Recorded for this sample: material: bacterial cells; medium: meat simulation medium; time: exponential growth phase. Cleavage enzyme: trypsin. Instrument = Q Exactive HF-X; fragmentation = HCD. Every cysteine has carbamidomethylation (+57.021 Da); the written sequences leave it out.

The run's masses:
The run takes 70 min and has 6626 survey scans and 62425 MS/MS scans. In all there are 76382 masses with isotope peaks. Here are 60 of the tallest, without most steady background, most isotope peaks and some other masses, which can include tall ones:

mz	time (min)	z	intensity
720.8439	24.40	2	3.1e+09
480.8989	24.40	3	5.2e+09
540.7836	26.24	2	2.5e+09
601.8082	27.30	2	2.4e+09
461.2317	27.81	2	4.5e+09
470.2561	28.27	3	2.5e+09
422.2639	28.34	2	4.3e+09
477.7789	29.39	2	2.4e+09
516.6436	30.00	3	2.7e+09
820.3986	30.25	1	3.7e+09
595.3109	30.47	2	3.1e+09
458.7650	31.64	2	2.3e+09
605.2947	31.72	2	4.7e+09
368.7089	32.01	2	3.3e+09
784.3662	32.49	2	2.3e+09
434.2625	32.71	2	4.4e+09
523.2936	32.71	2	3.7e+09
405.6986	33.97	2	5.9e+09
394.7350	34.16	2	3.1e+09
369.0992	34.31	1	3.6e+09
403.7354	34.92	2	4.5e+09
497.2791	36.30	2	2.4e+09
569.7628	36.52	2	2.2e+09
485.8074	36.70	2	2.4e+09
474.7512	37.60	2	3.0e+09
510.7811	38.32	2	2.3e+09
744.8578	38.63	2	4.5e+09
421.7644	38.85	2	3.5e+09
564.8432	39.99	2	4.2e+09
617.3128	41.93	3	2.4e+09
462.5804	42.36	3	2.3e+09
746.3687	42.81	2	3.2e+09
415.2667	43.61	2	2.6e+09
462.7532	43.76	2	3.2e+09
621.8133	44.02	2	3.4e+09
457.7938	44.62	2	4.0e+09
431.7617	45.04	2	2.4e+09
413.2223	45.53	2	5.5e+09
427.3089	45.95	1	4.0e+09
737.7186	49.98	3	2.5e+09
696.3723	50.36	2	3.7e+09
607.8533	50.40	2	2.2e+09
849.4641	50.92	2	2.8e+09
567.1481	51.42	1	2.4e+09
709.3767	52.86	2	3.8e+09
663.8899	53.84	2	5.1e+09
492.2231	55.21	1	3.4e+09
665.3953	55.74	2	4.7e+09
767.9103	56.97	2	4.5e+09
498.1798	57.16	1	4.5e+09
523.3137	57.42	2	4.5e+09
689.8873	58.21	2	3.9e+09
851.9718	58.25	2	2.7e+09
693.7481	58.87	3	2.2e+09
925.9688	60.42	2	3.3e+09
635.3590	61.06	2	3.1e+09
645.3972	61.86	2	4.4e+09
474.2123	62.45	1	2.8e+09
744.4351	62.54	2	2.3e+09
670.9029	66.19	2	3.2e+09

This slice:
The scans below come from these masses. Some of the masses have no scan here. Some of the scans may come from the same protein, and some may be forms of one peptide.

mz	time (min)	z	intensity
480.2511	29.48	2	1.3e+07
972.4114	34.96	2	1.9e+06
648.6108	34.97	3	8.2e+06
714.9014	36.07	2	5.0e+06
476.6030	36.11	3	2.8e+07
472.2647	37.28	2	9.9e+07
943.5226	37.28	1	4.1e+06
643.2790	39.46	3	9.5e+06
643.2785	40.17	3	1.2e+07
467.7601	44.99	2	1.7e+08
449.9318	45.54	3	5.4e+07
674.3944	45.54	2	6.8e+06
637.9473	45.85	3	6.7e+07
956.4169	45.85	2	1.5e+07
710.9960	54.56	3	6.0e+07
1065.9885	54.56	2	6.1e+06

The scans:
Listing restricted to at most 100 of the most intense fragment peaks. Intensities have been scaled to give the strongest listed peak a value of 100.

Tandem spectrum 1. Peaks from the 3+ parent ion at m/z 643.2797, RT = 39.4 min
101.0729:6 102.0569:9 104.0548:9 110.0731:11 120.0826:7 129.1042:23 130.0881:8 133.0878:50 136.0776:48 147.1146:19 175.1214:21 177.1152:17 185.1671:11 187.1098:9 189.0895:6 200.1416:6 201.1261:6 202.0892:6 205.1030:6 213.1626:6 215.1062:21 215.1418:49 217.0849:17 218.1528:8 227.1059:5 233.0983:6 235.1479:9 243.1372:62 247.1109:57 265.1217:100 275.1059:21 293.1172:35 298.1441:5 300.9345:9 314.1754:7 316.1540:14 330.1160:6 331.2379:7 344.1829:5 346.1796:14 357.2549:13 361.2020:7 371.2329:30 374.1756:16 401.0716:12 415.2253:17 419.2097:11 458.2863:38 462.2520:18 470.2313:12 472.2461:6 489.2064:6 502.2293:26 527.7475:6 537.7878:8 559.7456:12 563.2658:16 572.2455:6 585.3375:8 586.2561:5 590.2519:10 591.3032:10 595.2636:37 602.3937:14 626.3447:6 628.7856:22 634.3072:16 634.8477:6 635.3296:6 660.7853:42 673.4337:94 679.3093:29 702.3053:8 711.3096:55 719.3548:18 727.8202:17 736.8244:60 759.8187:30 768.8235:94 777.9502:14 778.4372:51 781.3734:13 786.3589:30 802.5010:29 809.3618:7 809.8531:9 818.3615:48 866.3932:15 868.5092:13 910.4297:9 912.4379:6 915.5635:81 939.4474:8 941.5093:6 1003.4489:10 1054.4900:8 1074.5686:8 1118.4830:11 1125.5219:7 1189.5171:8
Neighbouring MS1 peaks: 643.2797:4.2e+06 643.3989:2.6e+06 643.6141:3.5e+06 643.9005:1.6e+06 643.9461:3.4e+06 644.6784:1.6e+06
Interpretation: EYVDTMADHM(+15.99)QETWR (confidence 99%)
Peak identities: 175.1214 [y1], 361.2020 [y2], 462.2520 [y3], 719.3548 [y5], 866.3932 [y6], 1003.4489 [y7], 502.2293 [y7++], 1118.4830 [y8], 559.7456 [y8++], 1189.5171 [y9], 595.2636 [y9++], 660.7853 [y10++], 711.3096 [y11++], 768.8235 [y12++], 818.3615 [y13++], 293.1172 [b2], 470.2313 [y7-CH4SO++], 1054.4900 [y8-CH4SO], 527.7475 [y8-CH4SO++], 1125.5219 [y9-CH4SO], 563.2658 [y9-CH4SO++], 586.2561 [y9-H2O++], 628.7856 [y10-CH4SO++], 679.3093 [y11-CH4SO++], 702.3053 [y11-H2O++], 736.8244 [y12-CH4SO++], 759.8187 [y12-H2O++], 786.3589 [y13-CH4SO++], 275.1059 [b2-H2O], 374.1756 [b3-H2O], 489.2064 [b4-H2O], 590.2519 [b5-H2O], 102.0569 [a1], 265.1217 [a2], 298.1441 [internal VDT-H2O], 316.1540 [internal VDT], 101.0729 [imm(Q)], 104.0548 [imm(M)], 110.0731 [imm(H)], 136.0776 [imm(Y)]

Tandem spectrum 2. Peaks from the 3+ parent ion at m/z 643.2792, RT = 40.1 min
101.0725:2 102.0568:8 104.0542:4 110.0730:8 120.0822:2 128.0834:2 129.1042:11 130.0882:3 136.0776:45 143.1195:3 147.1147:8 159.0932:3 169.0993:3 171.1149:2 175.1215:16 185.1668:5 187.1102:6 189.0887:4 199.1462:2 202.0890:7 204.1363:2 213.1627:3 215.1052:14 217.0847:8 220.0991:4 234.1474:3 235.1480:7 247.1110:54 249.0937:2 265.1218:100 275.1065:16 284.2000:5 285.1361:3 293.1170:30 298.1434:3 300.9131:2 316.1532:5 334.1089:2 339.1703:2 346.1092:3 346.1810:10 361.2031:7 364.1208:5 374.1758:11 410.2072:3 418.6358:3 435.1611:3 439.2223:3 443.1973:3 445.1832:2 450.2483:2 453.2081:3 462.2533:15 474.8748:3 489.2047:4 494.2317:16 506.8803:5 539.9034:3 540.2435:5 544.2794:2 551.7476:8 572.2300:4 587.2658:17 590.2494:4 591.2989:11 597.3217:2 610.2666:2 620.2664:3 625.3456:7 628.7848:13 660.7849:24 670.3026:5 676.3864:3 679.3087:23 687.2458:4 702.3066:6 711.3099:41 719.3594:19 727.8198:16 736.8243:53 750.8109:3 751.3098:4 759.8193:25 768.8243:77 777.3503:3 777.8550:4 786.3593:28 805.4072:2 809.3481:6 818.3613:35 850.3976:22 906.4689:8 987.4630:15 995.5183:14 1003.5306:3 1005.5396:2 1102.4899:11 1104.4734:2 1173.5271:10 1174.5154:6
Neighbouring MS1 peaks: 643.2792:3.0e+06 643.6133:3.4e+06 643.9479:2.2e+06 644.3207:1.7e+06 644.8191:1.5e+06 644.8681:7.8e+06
Same precursor as scan 1. A modification may sit on another residue here, which would move the fragments between the two sites. Recurring here: scan 1's y1, y2, y3, y5, y10++, y11++, y12++ and y13++.
Interpretation: EYVDTM(+15.99)ADHMQETWR (confidence 99%)
Peak identities: 175.1215 [y1], 361.2031 [y2], 462.2533 [y3], 591.2989 [y4], 719.3594 [y5], 850.3976 [y6], 987.4630 [y7], 494.2317 [y7++], 1102.4899 [y8], 551.7476 [y8++], 1173.5271 [y9], 587.2658 [y9++], 660.7849 [y10++], 711.3099 [y11++], 768.8243 [y12++], 818.3613 [y13++], 293.1170 [b2], 628.7848 [y10-CH4SO++], 679.3087 [y11-CH4SO++], 702.3066 [y11-H2O++], 736.8243 [y12-CH4SO++], 759.8193 [y12-H2O++], 786.3593 [y13-CH4SO++], 809.3481 [y13-H2O++], 275.1065 [b2-H2O], 374.1758 [b3-H2O], 489.2047 [b4-H2O], 590.2494 [b5-H2O], 102.0568 [a1], 265.1218 [a2], 187.1102 [internal VD-CO], 189.0887 [internal DT-CO], 215.1052 [internal VD], 217.0847 [internal DT], 249.0937 [internal TM(+15.99)], 298.1434 [internal VDT-H2O], 316.1532 [internal VDT], 334.1089 [internal M(+15.99)AD], 346.1092 [internal DTM(+15.99)-H2O], 364.1208 [internal DTM(+15.99)], 435.1611 [internal DTM(+15.99)A], 101.0725 [imm(Q)], 104.0542 [imm(M)], 110.0730 [imm(H)], 136.0776 [imm(Y)], 159.0932 [imm(W)]

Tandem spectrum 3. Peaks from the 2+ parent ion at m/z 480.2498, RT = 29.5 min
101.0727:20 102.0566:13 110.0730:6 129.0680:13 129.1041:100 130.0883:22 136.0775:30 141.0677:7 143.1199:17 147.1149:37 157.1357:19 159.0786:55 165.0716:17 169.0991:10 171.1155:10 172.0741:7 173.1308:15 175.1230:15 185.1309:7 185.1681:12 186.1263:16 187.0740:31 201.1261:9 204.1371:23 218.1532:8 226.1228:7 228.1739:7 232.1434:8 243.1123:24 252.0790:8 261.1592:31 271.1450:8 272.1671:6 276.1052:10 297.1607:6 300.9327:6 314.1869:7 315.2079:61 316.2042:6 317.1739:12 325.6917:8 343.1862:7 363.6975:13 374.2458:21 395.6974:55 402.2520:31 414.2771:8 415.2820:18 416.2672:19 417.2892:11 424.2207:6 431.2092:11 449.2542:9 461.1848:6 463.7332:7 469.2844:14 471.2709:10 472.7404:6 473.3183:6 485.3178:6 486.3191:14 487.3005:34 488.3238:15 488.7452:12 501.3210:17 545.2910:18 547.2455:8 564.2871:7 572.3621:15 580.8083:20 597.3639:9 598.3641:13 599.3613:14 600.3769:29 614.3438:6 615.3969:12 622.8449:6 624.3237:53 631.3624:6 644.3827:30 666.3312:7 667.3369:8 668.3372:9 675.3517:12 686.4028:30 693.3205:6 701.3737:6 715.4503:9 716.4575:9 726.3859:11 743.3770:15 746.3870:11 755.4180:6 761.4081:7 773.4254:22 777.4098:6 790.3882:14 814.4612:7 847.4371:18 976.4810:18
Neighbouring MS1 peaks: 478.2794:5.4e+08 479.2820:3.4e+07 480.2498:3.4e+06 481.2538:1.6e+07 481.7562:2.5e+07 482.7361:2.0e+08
Interpretation: DAEGNVIGGK (confidence 99%)
Peak identities: 147.1149 [y1], 204.1371 [y2], 261.1592 [y3], 374.2458 [y4], 473.3183 [y5], 644.3827 [y7], 773.4254 [y8], 187.0740 [b2], 129.1041 [y1-H2O], 130.0883 [y1-NH3], 186.1263 [y2-H2O], 755.4180 [y8-H2O], 159.0786 [a2], 102.0566 [imm(E)]

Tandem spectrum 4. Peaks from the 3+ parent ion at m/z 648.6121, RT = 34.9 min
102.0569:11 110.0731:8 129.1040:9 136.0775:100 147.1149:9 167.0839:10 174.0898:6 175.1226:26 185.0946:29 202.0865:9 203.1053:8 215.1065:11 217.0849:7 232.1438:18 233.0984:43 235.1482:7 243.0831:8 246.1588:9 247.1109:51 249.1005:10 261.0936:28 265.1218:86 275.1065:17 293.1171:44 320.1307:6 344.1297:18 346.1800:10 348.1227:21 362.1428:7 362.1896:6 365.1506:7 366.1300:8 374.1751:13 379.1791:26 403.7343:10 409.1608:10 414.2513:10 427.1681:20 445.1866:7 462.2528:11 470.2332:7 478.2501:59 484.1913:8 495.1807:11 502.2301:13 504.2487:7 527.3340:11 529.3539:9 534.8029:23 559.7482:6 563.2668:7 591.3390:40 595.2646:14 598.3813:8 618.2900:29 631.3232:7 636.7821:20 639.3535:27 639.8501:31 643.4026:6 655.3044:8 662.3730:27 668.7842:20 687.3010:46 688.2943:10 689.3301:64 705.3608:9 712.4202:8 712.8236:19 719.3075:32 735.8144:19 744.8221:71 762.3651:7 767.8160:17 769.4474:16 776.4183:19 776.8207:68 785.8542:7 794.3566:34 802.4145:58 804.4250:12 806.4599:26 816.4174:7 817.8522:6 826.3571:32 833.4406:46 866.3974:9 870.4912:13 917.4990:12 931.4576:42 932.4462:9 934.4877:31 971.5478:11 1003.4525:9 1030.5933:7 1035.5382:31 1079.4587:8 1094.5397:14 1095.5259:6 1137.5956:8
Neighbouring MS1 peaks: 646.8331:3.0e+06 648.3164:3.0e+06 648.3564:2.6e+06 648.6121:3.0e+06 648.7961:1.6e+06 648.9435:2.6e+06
Against scan 1, this peptide measures about 16.00 Da heavier. The peaks in common include that scan's b2, y1, y3, y6, y7, y7++, y8++ and y9++. Shifted by that mass, divided by the ion's charge: scan 1's y10++ to 668.7842, y11++ to 719.3075, y12++ to 776.8207, y13++ to 826.3571.
Interpretation: EYVDTM(+15.99)ADHM(+15.99)QETWR (confidence 99%)
Peak identities: 175.1226 [y1], 462.2528 [y3], 866.3974 [y6], 1003.4525 [y7], 502.2301 [y7++], 559.7482 [y8++], 595.2646 [y9++], 668.7842 [y10++], 719.3075 [y11++], 776.8207 [y12++], 826.3571 [y13++], 293.1171 [b2], 470.2332 [y7-CH4SO++], 563.2668 [y9-CH4SO++], 636.7821 [y10-CH4SO++], 744.8221 [y12-CH4SO++], 767.8160 [y12-H2O++], 794.3566 [y13-CH4SO++], 275.1065 [b2-H2O], 374.1751 [b3-H2O], 102.0569 [a1], 265.1218 [a2], 320.1307 [internal TM(+15.99)A], 110.0731 [imm(H)], 136.0775 [imm(Y)]
Probably co-isolated: EMTTGNAIVM(+15.99)GR (2+), giving 232.1438 [y2], 261.0936 [b2], 362.1428 [b3], 379.1791 [y3], 478.2501 [y4], 591.3390 [y5], 662.3730 [y6], 776.4183 [y7], 833.4406 [y8], 934.4877 [y9], 1035.5382 [y10]

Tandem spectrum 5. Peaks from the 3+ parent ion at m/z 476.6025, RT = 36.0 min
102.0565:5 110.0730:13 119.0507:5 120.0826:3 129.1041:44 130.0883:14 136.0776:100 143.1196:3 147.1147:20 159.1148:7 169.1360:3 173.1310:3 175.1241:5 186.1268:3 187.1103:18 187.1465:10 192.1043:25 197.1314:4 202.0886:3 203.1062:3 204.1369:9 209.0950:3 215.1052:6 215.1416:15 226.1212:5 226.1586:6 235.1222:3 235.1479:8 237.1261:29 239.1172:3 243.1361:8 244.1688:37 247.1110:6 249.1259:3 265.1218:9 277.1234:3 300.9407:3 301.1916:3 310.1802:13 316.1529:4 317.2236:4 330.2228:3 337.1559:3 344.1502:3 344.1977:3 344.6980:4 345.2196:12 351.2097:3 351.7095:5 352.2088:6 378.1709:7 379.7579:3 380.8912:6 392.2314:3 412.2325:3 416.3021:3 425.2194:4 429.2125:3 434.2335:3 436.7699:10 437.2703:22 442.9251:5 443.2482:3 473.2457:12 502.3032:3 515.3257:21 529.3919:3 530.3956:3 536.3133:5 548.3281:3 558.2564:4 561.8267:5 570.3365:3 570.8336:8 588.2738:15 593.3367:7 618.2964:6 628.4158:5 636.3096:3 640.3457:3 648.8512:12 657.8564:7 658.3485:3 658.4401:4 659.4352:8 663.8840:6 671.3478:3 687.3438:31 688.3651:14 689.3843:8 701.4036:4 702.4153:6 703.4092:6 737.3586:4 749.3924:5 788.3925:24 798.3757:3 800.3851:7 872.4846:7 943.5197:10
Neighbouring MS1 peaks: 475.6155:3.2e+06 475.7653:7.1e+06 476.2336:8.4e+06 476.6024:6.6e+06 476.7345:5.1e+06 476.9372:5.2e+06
Interpretation: IENKADELGITPK (confidence 99%)
Peak identities: 147.1147 [y1], 244.1688 [y2], 345.2196 [y3], 515.3257 [y5], 628.4158 [y6], 872.4846 [y8], 943.5197 [y9], 536.3133 [y10++], 593.3367 [y11++], 657.8564 [y12++], 243.1361 [b2], 671.3478 [b6], 800.3851 [b7], 129.1041 [y1-H2O], 130.0883 [y1-NH3], 226.1586 [y2-H2O], 648.8512 [y12-H2O++], 215.1416 [a2], 429.2125 [internal NKAD], 102.0565 [imm(E)]
Probably co-isolated: YTVDYYK (2+), giving 265.1218 [b2], 310.1802 [y2], 473.2457 [y3], 588.2738 [y4], 687.3438 [y5], 788.3925 [y6]

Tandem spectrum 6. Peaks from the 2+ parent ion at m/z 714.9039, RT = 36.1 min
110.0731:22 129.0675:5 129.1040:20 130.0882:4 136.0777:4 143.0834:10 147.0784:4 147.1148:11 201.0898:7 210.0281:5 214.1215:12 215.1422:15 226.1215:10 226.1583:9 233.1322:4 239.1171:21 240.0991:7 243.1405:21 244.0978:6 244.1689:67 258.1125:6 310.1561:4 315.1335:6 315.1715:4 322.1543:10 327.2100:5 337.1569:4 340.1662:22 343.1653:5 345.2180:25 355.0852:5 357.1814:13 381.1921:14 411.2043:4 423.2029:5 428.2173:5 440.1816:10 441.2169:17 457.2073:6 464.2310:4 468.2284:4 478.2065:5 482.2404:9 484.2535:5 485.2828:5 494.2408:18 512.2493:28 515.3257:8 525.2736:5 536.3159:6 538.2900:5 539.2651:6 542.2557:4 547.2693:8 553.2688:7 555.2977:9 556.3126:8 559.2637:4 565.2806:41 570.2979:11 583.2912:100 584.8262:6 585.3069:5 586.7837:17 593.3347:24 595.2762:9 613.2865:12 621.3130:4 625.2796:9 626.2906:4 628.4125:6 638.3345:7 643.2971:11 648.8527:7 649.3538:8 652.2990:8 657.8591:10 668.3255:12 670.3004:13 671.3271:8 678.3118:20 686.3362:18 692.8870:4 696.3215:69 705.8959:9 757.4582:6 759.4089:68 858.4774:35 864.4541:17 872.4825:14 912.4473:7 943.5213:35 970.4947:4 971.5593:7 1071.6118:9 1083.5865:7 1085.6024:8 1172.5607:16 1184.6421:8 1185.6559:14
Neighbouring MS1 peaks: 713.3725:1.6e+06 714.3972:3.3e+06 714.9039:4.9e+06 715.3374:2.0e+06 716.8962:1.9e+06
Interpretation: IENKADELGITPK with an M+1 precursor (confidence 99%)
Peak identities: 147.1148 [y1], 244.1689 [y2], 345.2180 [y3], 515.3257 [y5], 628.4125 [y6], 757.4582 [y7], 872.4825 [y8], 943.5213 [y9], 1071.6118 [y10], 536.3159 [y10++], 1185.6559 [y11], 593.3347 [y11++], 657.8591 [y12++], 243.1405 [b2], 357.1814 [b3], 485.2828 [b4], 556.3126 [b5], 970.4947 [b9], 1083.5865 [b10], 1184.6421 [b11], 129.1040 [y1-H2O], 130.0882 [y1-NH3], 226.1583 [y2-H2O], 327.2100 [y3-H2O], 584.8262 [y11-NH3++], 648.8527 [y12-H2O++], 649.3538 [y12-NH3++], 215.1422 [a2], 705.8959 [precursor-NH3++], 315.1715 [internal KAD]

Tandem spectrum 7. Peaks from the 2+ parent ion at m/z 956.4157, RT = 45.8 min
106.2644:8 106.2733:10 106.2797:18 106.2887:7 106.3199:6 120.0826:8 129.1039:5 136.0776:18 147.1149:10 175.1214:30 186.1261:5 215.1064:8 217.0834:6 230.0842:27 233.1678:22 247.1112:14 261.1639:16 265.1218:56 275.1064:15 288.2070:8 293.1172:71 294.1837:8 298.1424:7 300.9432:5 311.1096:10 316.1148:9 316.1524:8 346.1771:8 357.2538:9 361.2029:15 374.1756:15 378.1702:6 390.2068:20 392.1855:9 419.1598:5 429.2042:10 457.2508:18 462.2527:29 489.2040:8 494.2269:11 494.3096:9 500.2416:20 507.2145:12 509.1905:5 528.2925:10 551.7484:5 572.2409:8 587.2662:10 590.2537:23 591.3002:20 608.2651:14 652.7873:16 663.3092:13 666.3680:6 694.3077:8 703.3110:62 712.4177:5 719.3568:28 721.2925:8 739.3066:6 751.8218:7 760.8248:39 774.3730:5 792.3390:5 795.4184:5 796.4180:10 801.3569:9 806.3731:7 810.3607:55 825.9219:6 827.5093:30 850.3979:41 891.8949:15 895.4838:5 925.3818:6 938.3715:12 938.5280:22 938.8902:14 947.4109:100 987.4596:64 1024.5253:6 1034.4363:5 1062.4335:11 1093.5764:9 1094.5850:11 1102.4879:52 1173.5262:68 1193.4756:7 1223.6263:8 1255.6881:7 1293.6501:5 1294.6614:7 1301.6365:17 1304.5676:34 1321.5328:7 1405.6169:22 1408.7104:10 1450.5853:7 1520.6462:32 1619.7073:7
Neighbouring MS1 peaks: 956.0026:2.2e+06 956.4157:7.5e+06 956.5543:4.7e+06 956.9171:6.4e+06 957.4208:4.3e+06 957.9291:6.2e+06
Against scan 2, the neutral mass is about 16.00 Da lighter. The peaks in common include scan 2's y4, y5, y6, y7, y8, y8++, y9 and y9++. Shifted by that mass, divided by the ion's charge: scan 2's y10++ to 652.7873, y11++ to 703.3110, y12++ to 760.8248, y13++ to 810.3607.
Interpretation: EYVDTMADHMQETWR (confidence 99%)
Peak identities: 175.1214 [y1], 361.2029 [y2], 462.2527 [y3], 591.3002 [y4], 719.3568 [y5], 850.3979 [y6], 987.4596 [y7], 1102.4879 [y8], 551.7484 [y8++], 1173.5262 [y9], 587.2662 [y9++], 1304.5676 [y10], 652.7873 [y10++], 1405.6169 [y11], 703.3110 [y11++], 1520.6462 [y12], 760.8248 [y12++], 1619.7073 [y13], 810.3607 [y13++], 891.8949 [y14++], 293.1172 [b2], 392.1855 [b3], 507.2145 [b4], 608.2651 [b5], 739.3066 [b6], 1062.4335 [b9], 1193.4756 [b10], 1321.5328 [b11], 1450.5853 [b12], 694.3077 [y11-H2O++], 751.8218 [y12-H2O++], 801.3569 [y13-H2O++], 275.1064 [b2-H2O], 374.1756 [b3-H2O], 489.2040 [b4-H2O], 590.2537 [b5-H2O], 721.2925 [b6-H2O], 792.3390 [b7-H2O], 265.1218 [a2], 1034.4363 [a9], 947.4109 [precursor-H2O++], 215.1064 [internal VD], 217.0834 [internal DT], 298.1424 [internal VDT-H2O], 316.1524 [internal VDT], 378.1702 [internal YVD], 136.0776 [imm(Y)]

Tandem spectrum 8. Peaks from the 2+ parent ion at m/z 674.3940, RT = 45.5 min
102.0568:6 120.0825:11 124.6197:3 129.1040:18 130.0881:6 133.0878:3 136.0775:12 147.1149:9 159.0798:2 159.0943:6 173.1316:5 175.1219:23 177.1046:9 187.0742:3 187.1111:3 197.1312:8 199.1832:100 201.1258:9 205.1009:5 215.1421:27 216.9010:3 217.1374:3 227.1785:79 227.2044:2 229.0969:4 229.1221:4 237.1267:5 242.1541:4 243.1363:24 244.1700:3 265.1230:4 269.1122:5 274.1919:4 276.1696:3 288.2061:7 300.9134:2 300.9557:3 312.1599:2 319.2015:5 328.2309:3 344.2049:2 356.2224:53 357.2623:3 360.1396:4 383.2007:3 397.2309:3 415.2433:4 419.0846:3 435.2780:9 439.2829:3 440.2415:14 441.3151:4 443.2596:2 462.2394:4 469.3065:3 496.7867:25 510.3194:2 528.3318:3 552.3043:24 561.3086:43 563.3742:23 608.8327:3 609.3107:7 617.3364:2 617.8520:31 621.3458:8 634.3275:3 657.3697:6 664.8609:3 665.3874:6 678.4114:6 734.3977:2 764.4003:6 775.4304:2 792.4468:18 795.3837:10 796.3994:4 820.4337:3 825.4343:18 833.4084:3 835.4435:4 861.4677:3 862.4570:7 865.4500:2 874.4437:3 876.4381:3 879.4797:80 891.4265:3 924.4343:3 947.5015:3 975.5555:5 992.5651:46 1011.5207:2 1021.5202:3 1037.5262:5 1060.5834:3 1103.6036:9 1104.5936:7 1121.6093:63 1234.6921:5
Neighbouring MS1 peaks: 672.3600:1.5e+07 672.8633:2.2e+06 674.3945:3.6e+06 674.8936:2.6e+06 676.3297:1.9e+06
Interpretation: LLEISNDKFIR (confidence 99%)
Peak identities: 175.1219 [y1], 288.2061 [y2], 435.2780 [y3], 563.3742 [y4], 792.4468 [y6], 879.4797 [y7], 440.2415 [y7++], 992.5651 [y8], 496.7867 [y8++], 1121.6093 [y9], 561.3086 [y9++], 1234.6921 [y10], 617.8520 [y10++], 227.1785 [b2], 356.2224 [b3], 469.3065 [b4], 1060.5834 [b9], 861.4677 [y7-H2O], 862.4570 [y7-NH3], 1103.6036 [y9-H2O], 552.3043 [y9-H2O++], 199.1832 [a2], 328.2309 [a3], 441.3151 [a4], 665.3874 [precursor-H2O++], 173.1316 [internal IS-CO], 201.1258 [internal IS], 215.1421 [internal LE-CO], 243.1363 [internal LE], 102.0568 [imm(E)], 120.0825 [imm(F)]

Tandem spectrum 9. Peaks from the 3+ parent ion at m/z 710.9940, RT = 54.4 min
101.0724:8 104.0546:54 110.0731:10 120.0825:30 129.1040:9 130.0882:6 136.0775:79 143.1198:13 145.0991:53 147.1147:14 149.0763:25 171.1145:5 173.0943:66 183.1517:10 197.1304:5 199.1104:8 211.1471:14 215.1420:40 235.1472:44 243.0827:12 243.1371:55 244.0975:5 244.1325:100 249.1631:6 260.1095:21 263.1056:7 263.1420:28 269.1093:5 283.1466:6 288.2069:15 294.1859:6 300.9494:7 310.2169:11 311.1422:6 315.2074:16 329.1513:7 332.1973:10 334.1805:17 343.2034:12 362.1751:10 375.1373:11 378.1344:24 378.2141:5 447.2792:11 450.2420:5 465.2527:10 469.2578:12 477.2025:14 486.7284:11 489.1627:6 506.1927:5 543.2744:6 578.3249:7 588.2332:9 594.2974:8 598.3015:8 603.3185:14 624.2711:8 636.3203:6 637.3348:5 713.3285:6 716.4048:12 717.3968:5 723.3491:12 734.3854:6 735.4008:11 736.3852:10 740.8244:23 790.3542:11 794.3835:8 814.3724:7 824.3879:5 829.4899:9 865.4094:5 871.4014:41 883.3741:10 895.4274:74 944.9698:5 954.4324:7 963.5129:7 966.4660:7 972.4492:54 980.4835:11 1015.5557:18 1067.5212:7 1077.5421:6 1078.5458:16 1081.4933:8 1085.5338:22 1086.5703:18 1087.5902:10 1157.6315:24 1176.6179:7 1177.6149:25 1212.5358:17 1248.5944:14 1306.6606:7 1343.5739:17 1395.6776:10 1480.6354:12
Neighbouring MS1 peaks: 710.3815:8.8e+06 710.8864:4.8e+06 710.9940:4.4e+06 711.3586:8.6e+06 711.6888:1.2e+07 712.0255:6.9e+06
Interpretation: MQDFDVFYLTGTDEHGQK (confidence 99%)
Peak identities: 147.1147 [y1], 332.1973 [y3], 469.2578 [y4], 598.3015 [y5], 713.3285 [y6], 814.3724 [y7], 871.4014 [y8], 972.4492 [y9], 486.7284 [y9++], 1085.5338 [y10], 543.2744 [y10++], 1248.5944 [y11], 1395.6776 [y12], 260.1095 [b2], 375.1373 [b3], 883.3741 [b7], 129.1040 [y1-H2O], 130.0882 [y1-NH3], 954.4324 [y9-H2O], 1067.5212 [y10-H2O], 243.0827 [b2-NH3], 362.1751 [internal FDV], 378.1344 [internal DFD], 477.2025 [internal DFDV], 506.1927 [internal QDFD], 101.0724 [imm(Q)], 104.0546 [imm(M)], 110.0731 [imm(H)], 120.0825 [imm(F)], 136.0775 [imm(Y)]
Probably co-isolated: TAAVPIVHMMDTAAEEGNFK (3+), giving 173.0943 [b2], 244.1325 [b3], 294.1859 [y2], 343.2034 [b4], 465.2527 [y4], 594.2974 [y5], 865.4094 [y8], 966.4660 [y9], 1081.4933 [y10], 1212.5358 [y11], 1343.5739 [y12], 1480.6354 [y13]

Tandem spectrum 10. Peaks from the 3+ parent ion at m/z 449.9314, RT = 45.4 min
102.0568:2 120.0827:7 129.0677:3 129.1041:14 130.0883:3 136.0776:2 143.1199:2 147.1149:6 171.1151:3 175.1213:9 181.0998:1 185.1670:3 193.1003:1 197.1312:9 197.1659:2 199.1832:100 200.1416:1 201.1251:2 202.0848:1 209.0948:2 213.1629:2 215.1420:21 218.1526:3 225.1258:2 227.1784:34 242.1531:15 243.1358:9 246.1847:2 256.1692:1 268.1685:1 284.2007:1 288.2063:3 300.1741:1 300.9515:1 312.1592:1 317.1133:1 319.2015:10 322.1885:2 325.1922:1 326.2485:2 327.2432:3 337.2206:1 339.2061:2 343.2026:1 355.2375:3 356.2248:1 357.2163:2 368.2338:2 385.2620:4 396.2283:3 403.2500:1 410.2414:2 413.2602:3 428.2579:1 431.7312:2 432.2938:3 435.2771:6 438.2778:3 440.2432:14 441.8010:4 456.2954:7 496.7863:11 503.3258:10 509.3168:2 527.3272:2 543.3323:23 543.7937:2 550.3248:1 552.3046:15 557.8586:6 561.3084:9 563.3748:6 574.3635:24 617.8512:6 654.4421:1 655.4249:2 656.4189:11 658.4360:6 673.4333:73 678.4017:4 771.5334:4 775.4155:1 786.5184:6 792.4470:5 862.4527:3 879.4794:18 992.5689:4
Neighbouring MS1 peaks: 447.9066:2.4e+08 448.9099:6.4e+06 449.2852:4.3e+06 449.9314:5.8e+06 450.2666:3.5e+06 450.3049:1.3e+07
Same neutral mass as scan 8, at another charge and at about the same time. Recurring here: that scan's y4, y6, y7, y7++, y8, y8++, y9++ and y10++.
Interpretation: LLEISNDKFIR (confidence 99%)
Peak identities: 175.1213 [y1], 288.2063 [y2], 435.2771 [y3], 563.3748 [y4], 678.4017 [y5], 792.4470 [y6], 879.4794 [y7], 440.2432 [y7++], 992.5689 [y8], 496.7863 [y8++], 561.3084 [y9++], 617.8512 [y10++], 227.1784 [b2], 356.2248 [b3], 775.4155 [y6-NH3], 862.4527 [y7-NH3], 431.7312 [y7-NH3++], 552.3046 [y9-H2O++], 199.1832 [a2], 201.1251 [internal IS], 202.0848 [internal SN], 215.1420 [internal LE-CO], 225.1258 [internal LE-H2O], 243.1358 [internal LE], 317.1133 [internal SND], 102.0568 [imm(E)], 120.0827 [imm(F)]
Probably co-isolated: AGLLSAPLR (2+), giving 129.0677 [b2], 242.1531 [b3], 355.2375 [b4], 385.2620 [y3], 456.2954 [y4], 543.3323 [y5], 656.4189 [y6]

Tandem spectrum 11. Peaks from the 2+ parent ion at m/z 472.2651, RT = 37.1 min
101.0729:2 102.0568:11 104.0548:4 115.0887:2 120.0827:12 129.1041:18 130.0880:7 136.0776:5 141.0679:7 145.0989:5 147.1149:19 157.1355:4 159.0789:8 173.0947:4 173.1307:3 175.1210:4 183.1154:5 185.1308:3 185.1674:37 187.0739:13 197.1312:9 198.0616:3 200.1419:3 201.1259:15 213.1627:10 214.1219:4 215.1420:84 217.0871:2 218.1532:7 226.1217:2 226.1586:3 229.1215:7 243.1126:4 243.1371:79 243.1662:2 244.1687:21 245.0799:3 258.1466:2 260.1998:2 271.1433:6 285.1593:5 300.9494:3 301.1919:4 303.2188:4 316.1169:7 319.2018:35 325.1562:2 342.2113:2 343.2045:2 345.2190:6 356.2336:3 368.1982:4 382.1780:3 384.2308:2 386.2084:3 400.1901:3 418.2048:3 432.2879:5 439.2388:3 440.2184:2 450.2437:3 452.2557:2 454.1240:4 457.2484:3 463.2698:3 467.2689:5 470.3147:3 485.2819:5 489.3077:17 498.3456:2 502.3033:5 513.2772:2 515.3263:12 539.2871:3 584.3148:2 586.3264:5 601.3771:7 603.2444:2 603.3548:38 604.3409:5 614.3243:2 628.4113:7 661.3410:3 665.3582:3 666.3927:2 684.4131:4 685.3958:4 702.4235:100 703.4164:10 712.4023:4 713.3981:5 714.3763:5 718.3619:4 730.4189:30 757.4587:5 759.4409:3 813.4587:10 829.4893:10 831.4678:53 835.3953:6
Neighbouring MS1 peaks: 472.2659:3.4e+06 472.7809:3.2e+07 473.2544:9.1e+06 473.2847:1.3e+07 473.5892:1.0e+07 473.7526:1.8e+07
Compared with scan 5, the neutral mass is about 484.27 Da lighter. Recurring here: scan 5's y1, y2, y3, y5 and y6. Moved by the same mass: that scan's b6 to 187.0739 (b2 here), b7 to 316.1169 (b3 here).
Interpretation: ADELGITPK (confidence 90%)
Peak identities: 147.1149 [y1], 244.1687 [y2], 345.2190 [y3], 515.3263 [y5], 628.4113 [y6], 757.4587 [y7], 187.0739 [b2], 316.1169 [b3], 129.1041 [y1-H2O], 130.0880 [y1-NH3], 226.1586 [y2-H2O], 159.0789 [a2], 102.0568 [imm(E)]
Probably co-isolated: IEVNGITAK (2+), giving 218.1532 [y2], 243.1371 [b2], 319.2018 [y3], 432.2879 [y4], 489.3077 [y5], 513.2772 [b5], 603.3548 [y6], 702.4235 [y7], 831.4678 [y8]

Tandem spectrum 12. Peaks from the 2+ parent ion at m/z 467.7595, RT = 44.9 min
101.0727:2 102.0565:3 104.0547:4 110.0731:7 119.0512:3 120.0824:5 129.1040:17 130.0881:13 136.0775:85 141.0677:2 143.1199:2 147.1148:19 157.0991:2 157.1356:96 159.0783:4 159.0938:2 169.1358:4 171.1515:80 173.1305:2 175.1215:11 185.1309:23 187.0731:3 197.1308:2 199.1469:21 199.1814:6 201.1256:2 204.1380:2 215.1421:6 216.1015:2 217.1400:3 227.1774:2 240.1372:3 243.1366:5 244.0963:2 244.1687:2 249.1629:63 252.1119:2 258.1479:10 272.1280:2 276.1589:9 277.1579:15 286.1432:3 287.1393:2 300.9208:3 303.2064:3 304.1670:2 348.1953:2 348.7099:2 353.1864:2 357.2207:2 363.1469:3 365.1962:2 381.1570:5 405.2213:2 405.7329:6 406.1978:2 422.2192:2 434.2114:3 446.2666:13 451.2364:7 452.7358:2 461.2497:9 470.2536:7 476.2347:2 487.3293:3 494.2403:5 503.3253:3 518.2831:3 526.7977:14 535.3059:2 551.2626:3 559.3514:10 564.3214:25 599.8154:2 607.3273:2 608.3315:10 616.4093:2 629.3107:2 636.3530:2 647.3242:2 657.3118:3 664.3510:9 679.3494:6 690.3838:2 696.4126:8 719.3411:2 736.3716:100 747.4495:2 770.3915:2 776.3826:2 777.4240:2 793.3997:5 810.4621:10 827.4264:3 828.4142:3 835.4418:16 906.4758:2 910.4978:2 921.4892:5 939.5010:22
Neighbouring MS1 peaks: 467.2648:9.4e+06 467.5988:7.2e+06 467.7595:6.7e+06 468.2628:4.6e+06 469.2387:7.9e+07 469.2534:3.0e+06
Interpretation: VVGDIFER (confidence 99%)
Peak identities: 175.1215 [y1], 304.1670 [y2], 451.2364 [y3], 564.3214 [y4], 679.3494 [y5], 736.3716 [y6], 835.4418 [y7], 199.1469 [b2], 287.1393 [y2-NH3], 434.2114 [y3-NH3], 719.3411 [y6-NH3], 353.1864 [b4-H2O], 171.1515 [a2], 272.1280 [internal VGD], 286.1432 [internal GDI], 102.0565 [imm(E)], 120.0824 [imm(F)]
Probably co-isolated: ALYIENHLGIEK (3+), giving 147.1148 [y1], 185.1309 [b2], 276.1589 [y2], 348.1953 [b3], 446.2666 [y4], 559.3514 [y5], 696.4126 [y6], 810.4621 [y7], 939.5010 [y8]

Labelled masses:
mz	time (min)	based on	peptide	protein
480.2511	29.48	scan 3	DAEGNVIGGK	metG
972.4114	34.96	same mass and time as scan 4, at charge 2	EYVDTM(+15.99)ADHM(+15.99)QETWR	metG
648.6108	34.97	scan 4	EYVDTM(+15.99)ADHM(+15.99)QETWR	metG
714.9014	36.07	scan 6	IENKADELGITPK with an M+1 precursor	metG
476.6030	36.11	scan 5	IENKADELGITPK	metG
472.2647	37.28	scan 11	ADELGITPK	metG
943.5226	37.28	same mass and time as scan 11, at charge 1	ADELGITPK	metG
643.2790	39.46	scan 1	EYVDTMADHM(+15.99)QETWR	metG
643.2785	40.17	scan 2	EYVDTM(+15.99)ADHMQETWR	metG
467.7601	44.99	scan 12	VVGDIFER	metG
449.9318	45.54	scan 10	LLEISNDKFIR	metG
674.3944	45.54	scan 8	LLEISNDKFIR	metG
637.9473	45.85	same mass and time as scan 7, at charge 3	EYVDTMADHMQETWR	metG
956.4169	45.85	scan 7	EYVDTMADHMQETWR	metG
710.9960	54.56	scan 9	MQDFDVFYLTGTDEHGQK	metG
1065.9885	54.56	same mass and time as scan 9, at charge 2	MQDFDVFYLTGTDEHGQK	metG

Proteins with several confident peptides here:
- Scans 1, 2, 3, 4, 5, 6, 7, 8, 9, 10, 11 and 12: 7 peptides of Methionine--tRNA ligase (metG, A0AAW9JS14). These scans cover residues 40-96, 105-112 and 147-156 of its 671 residues.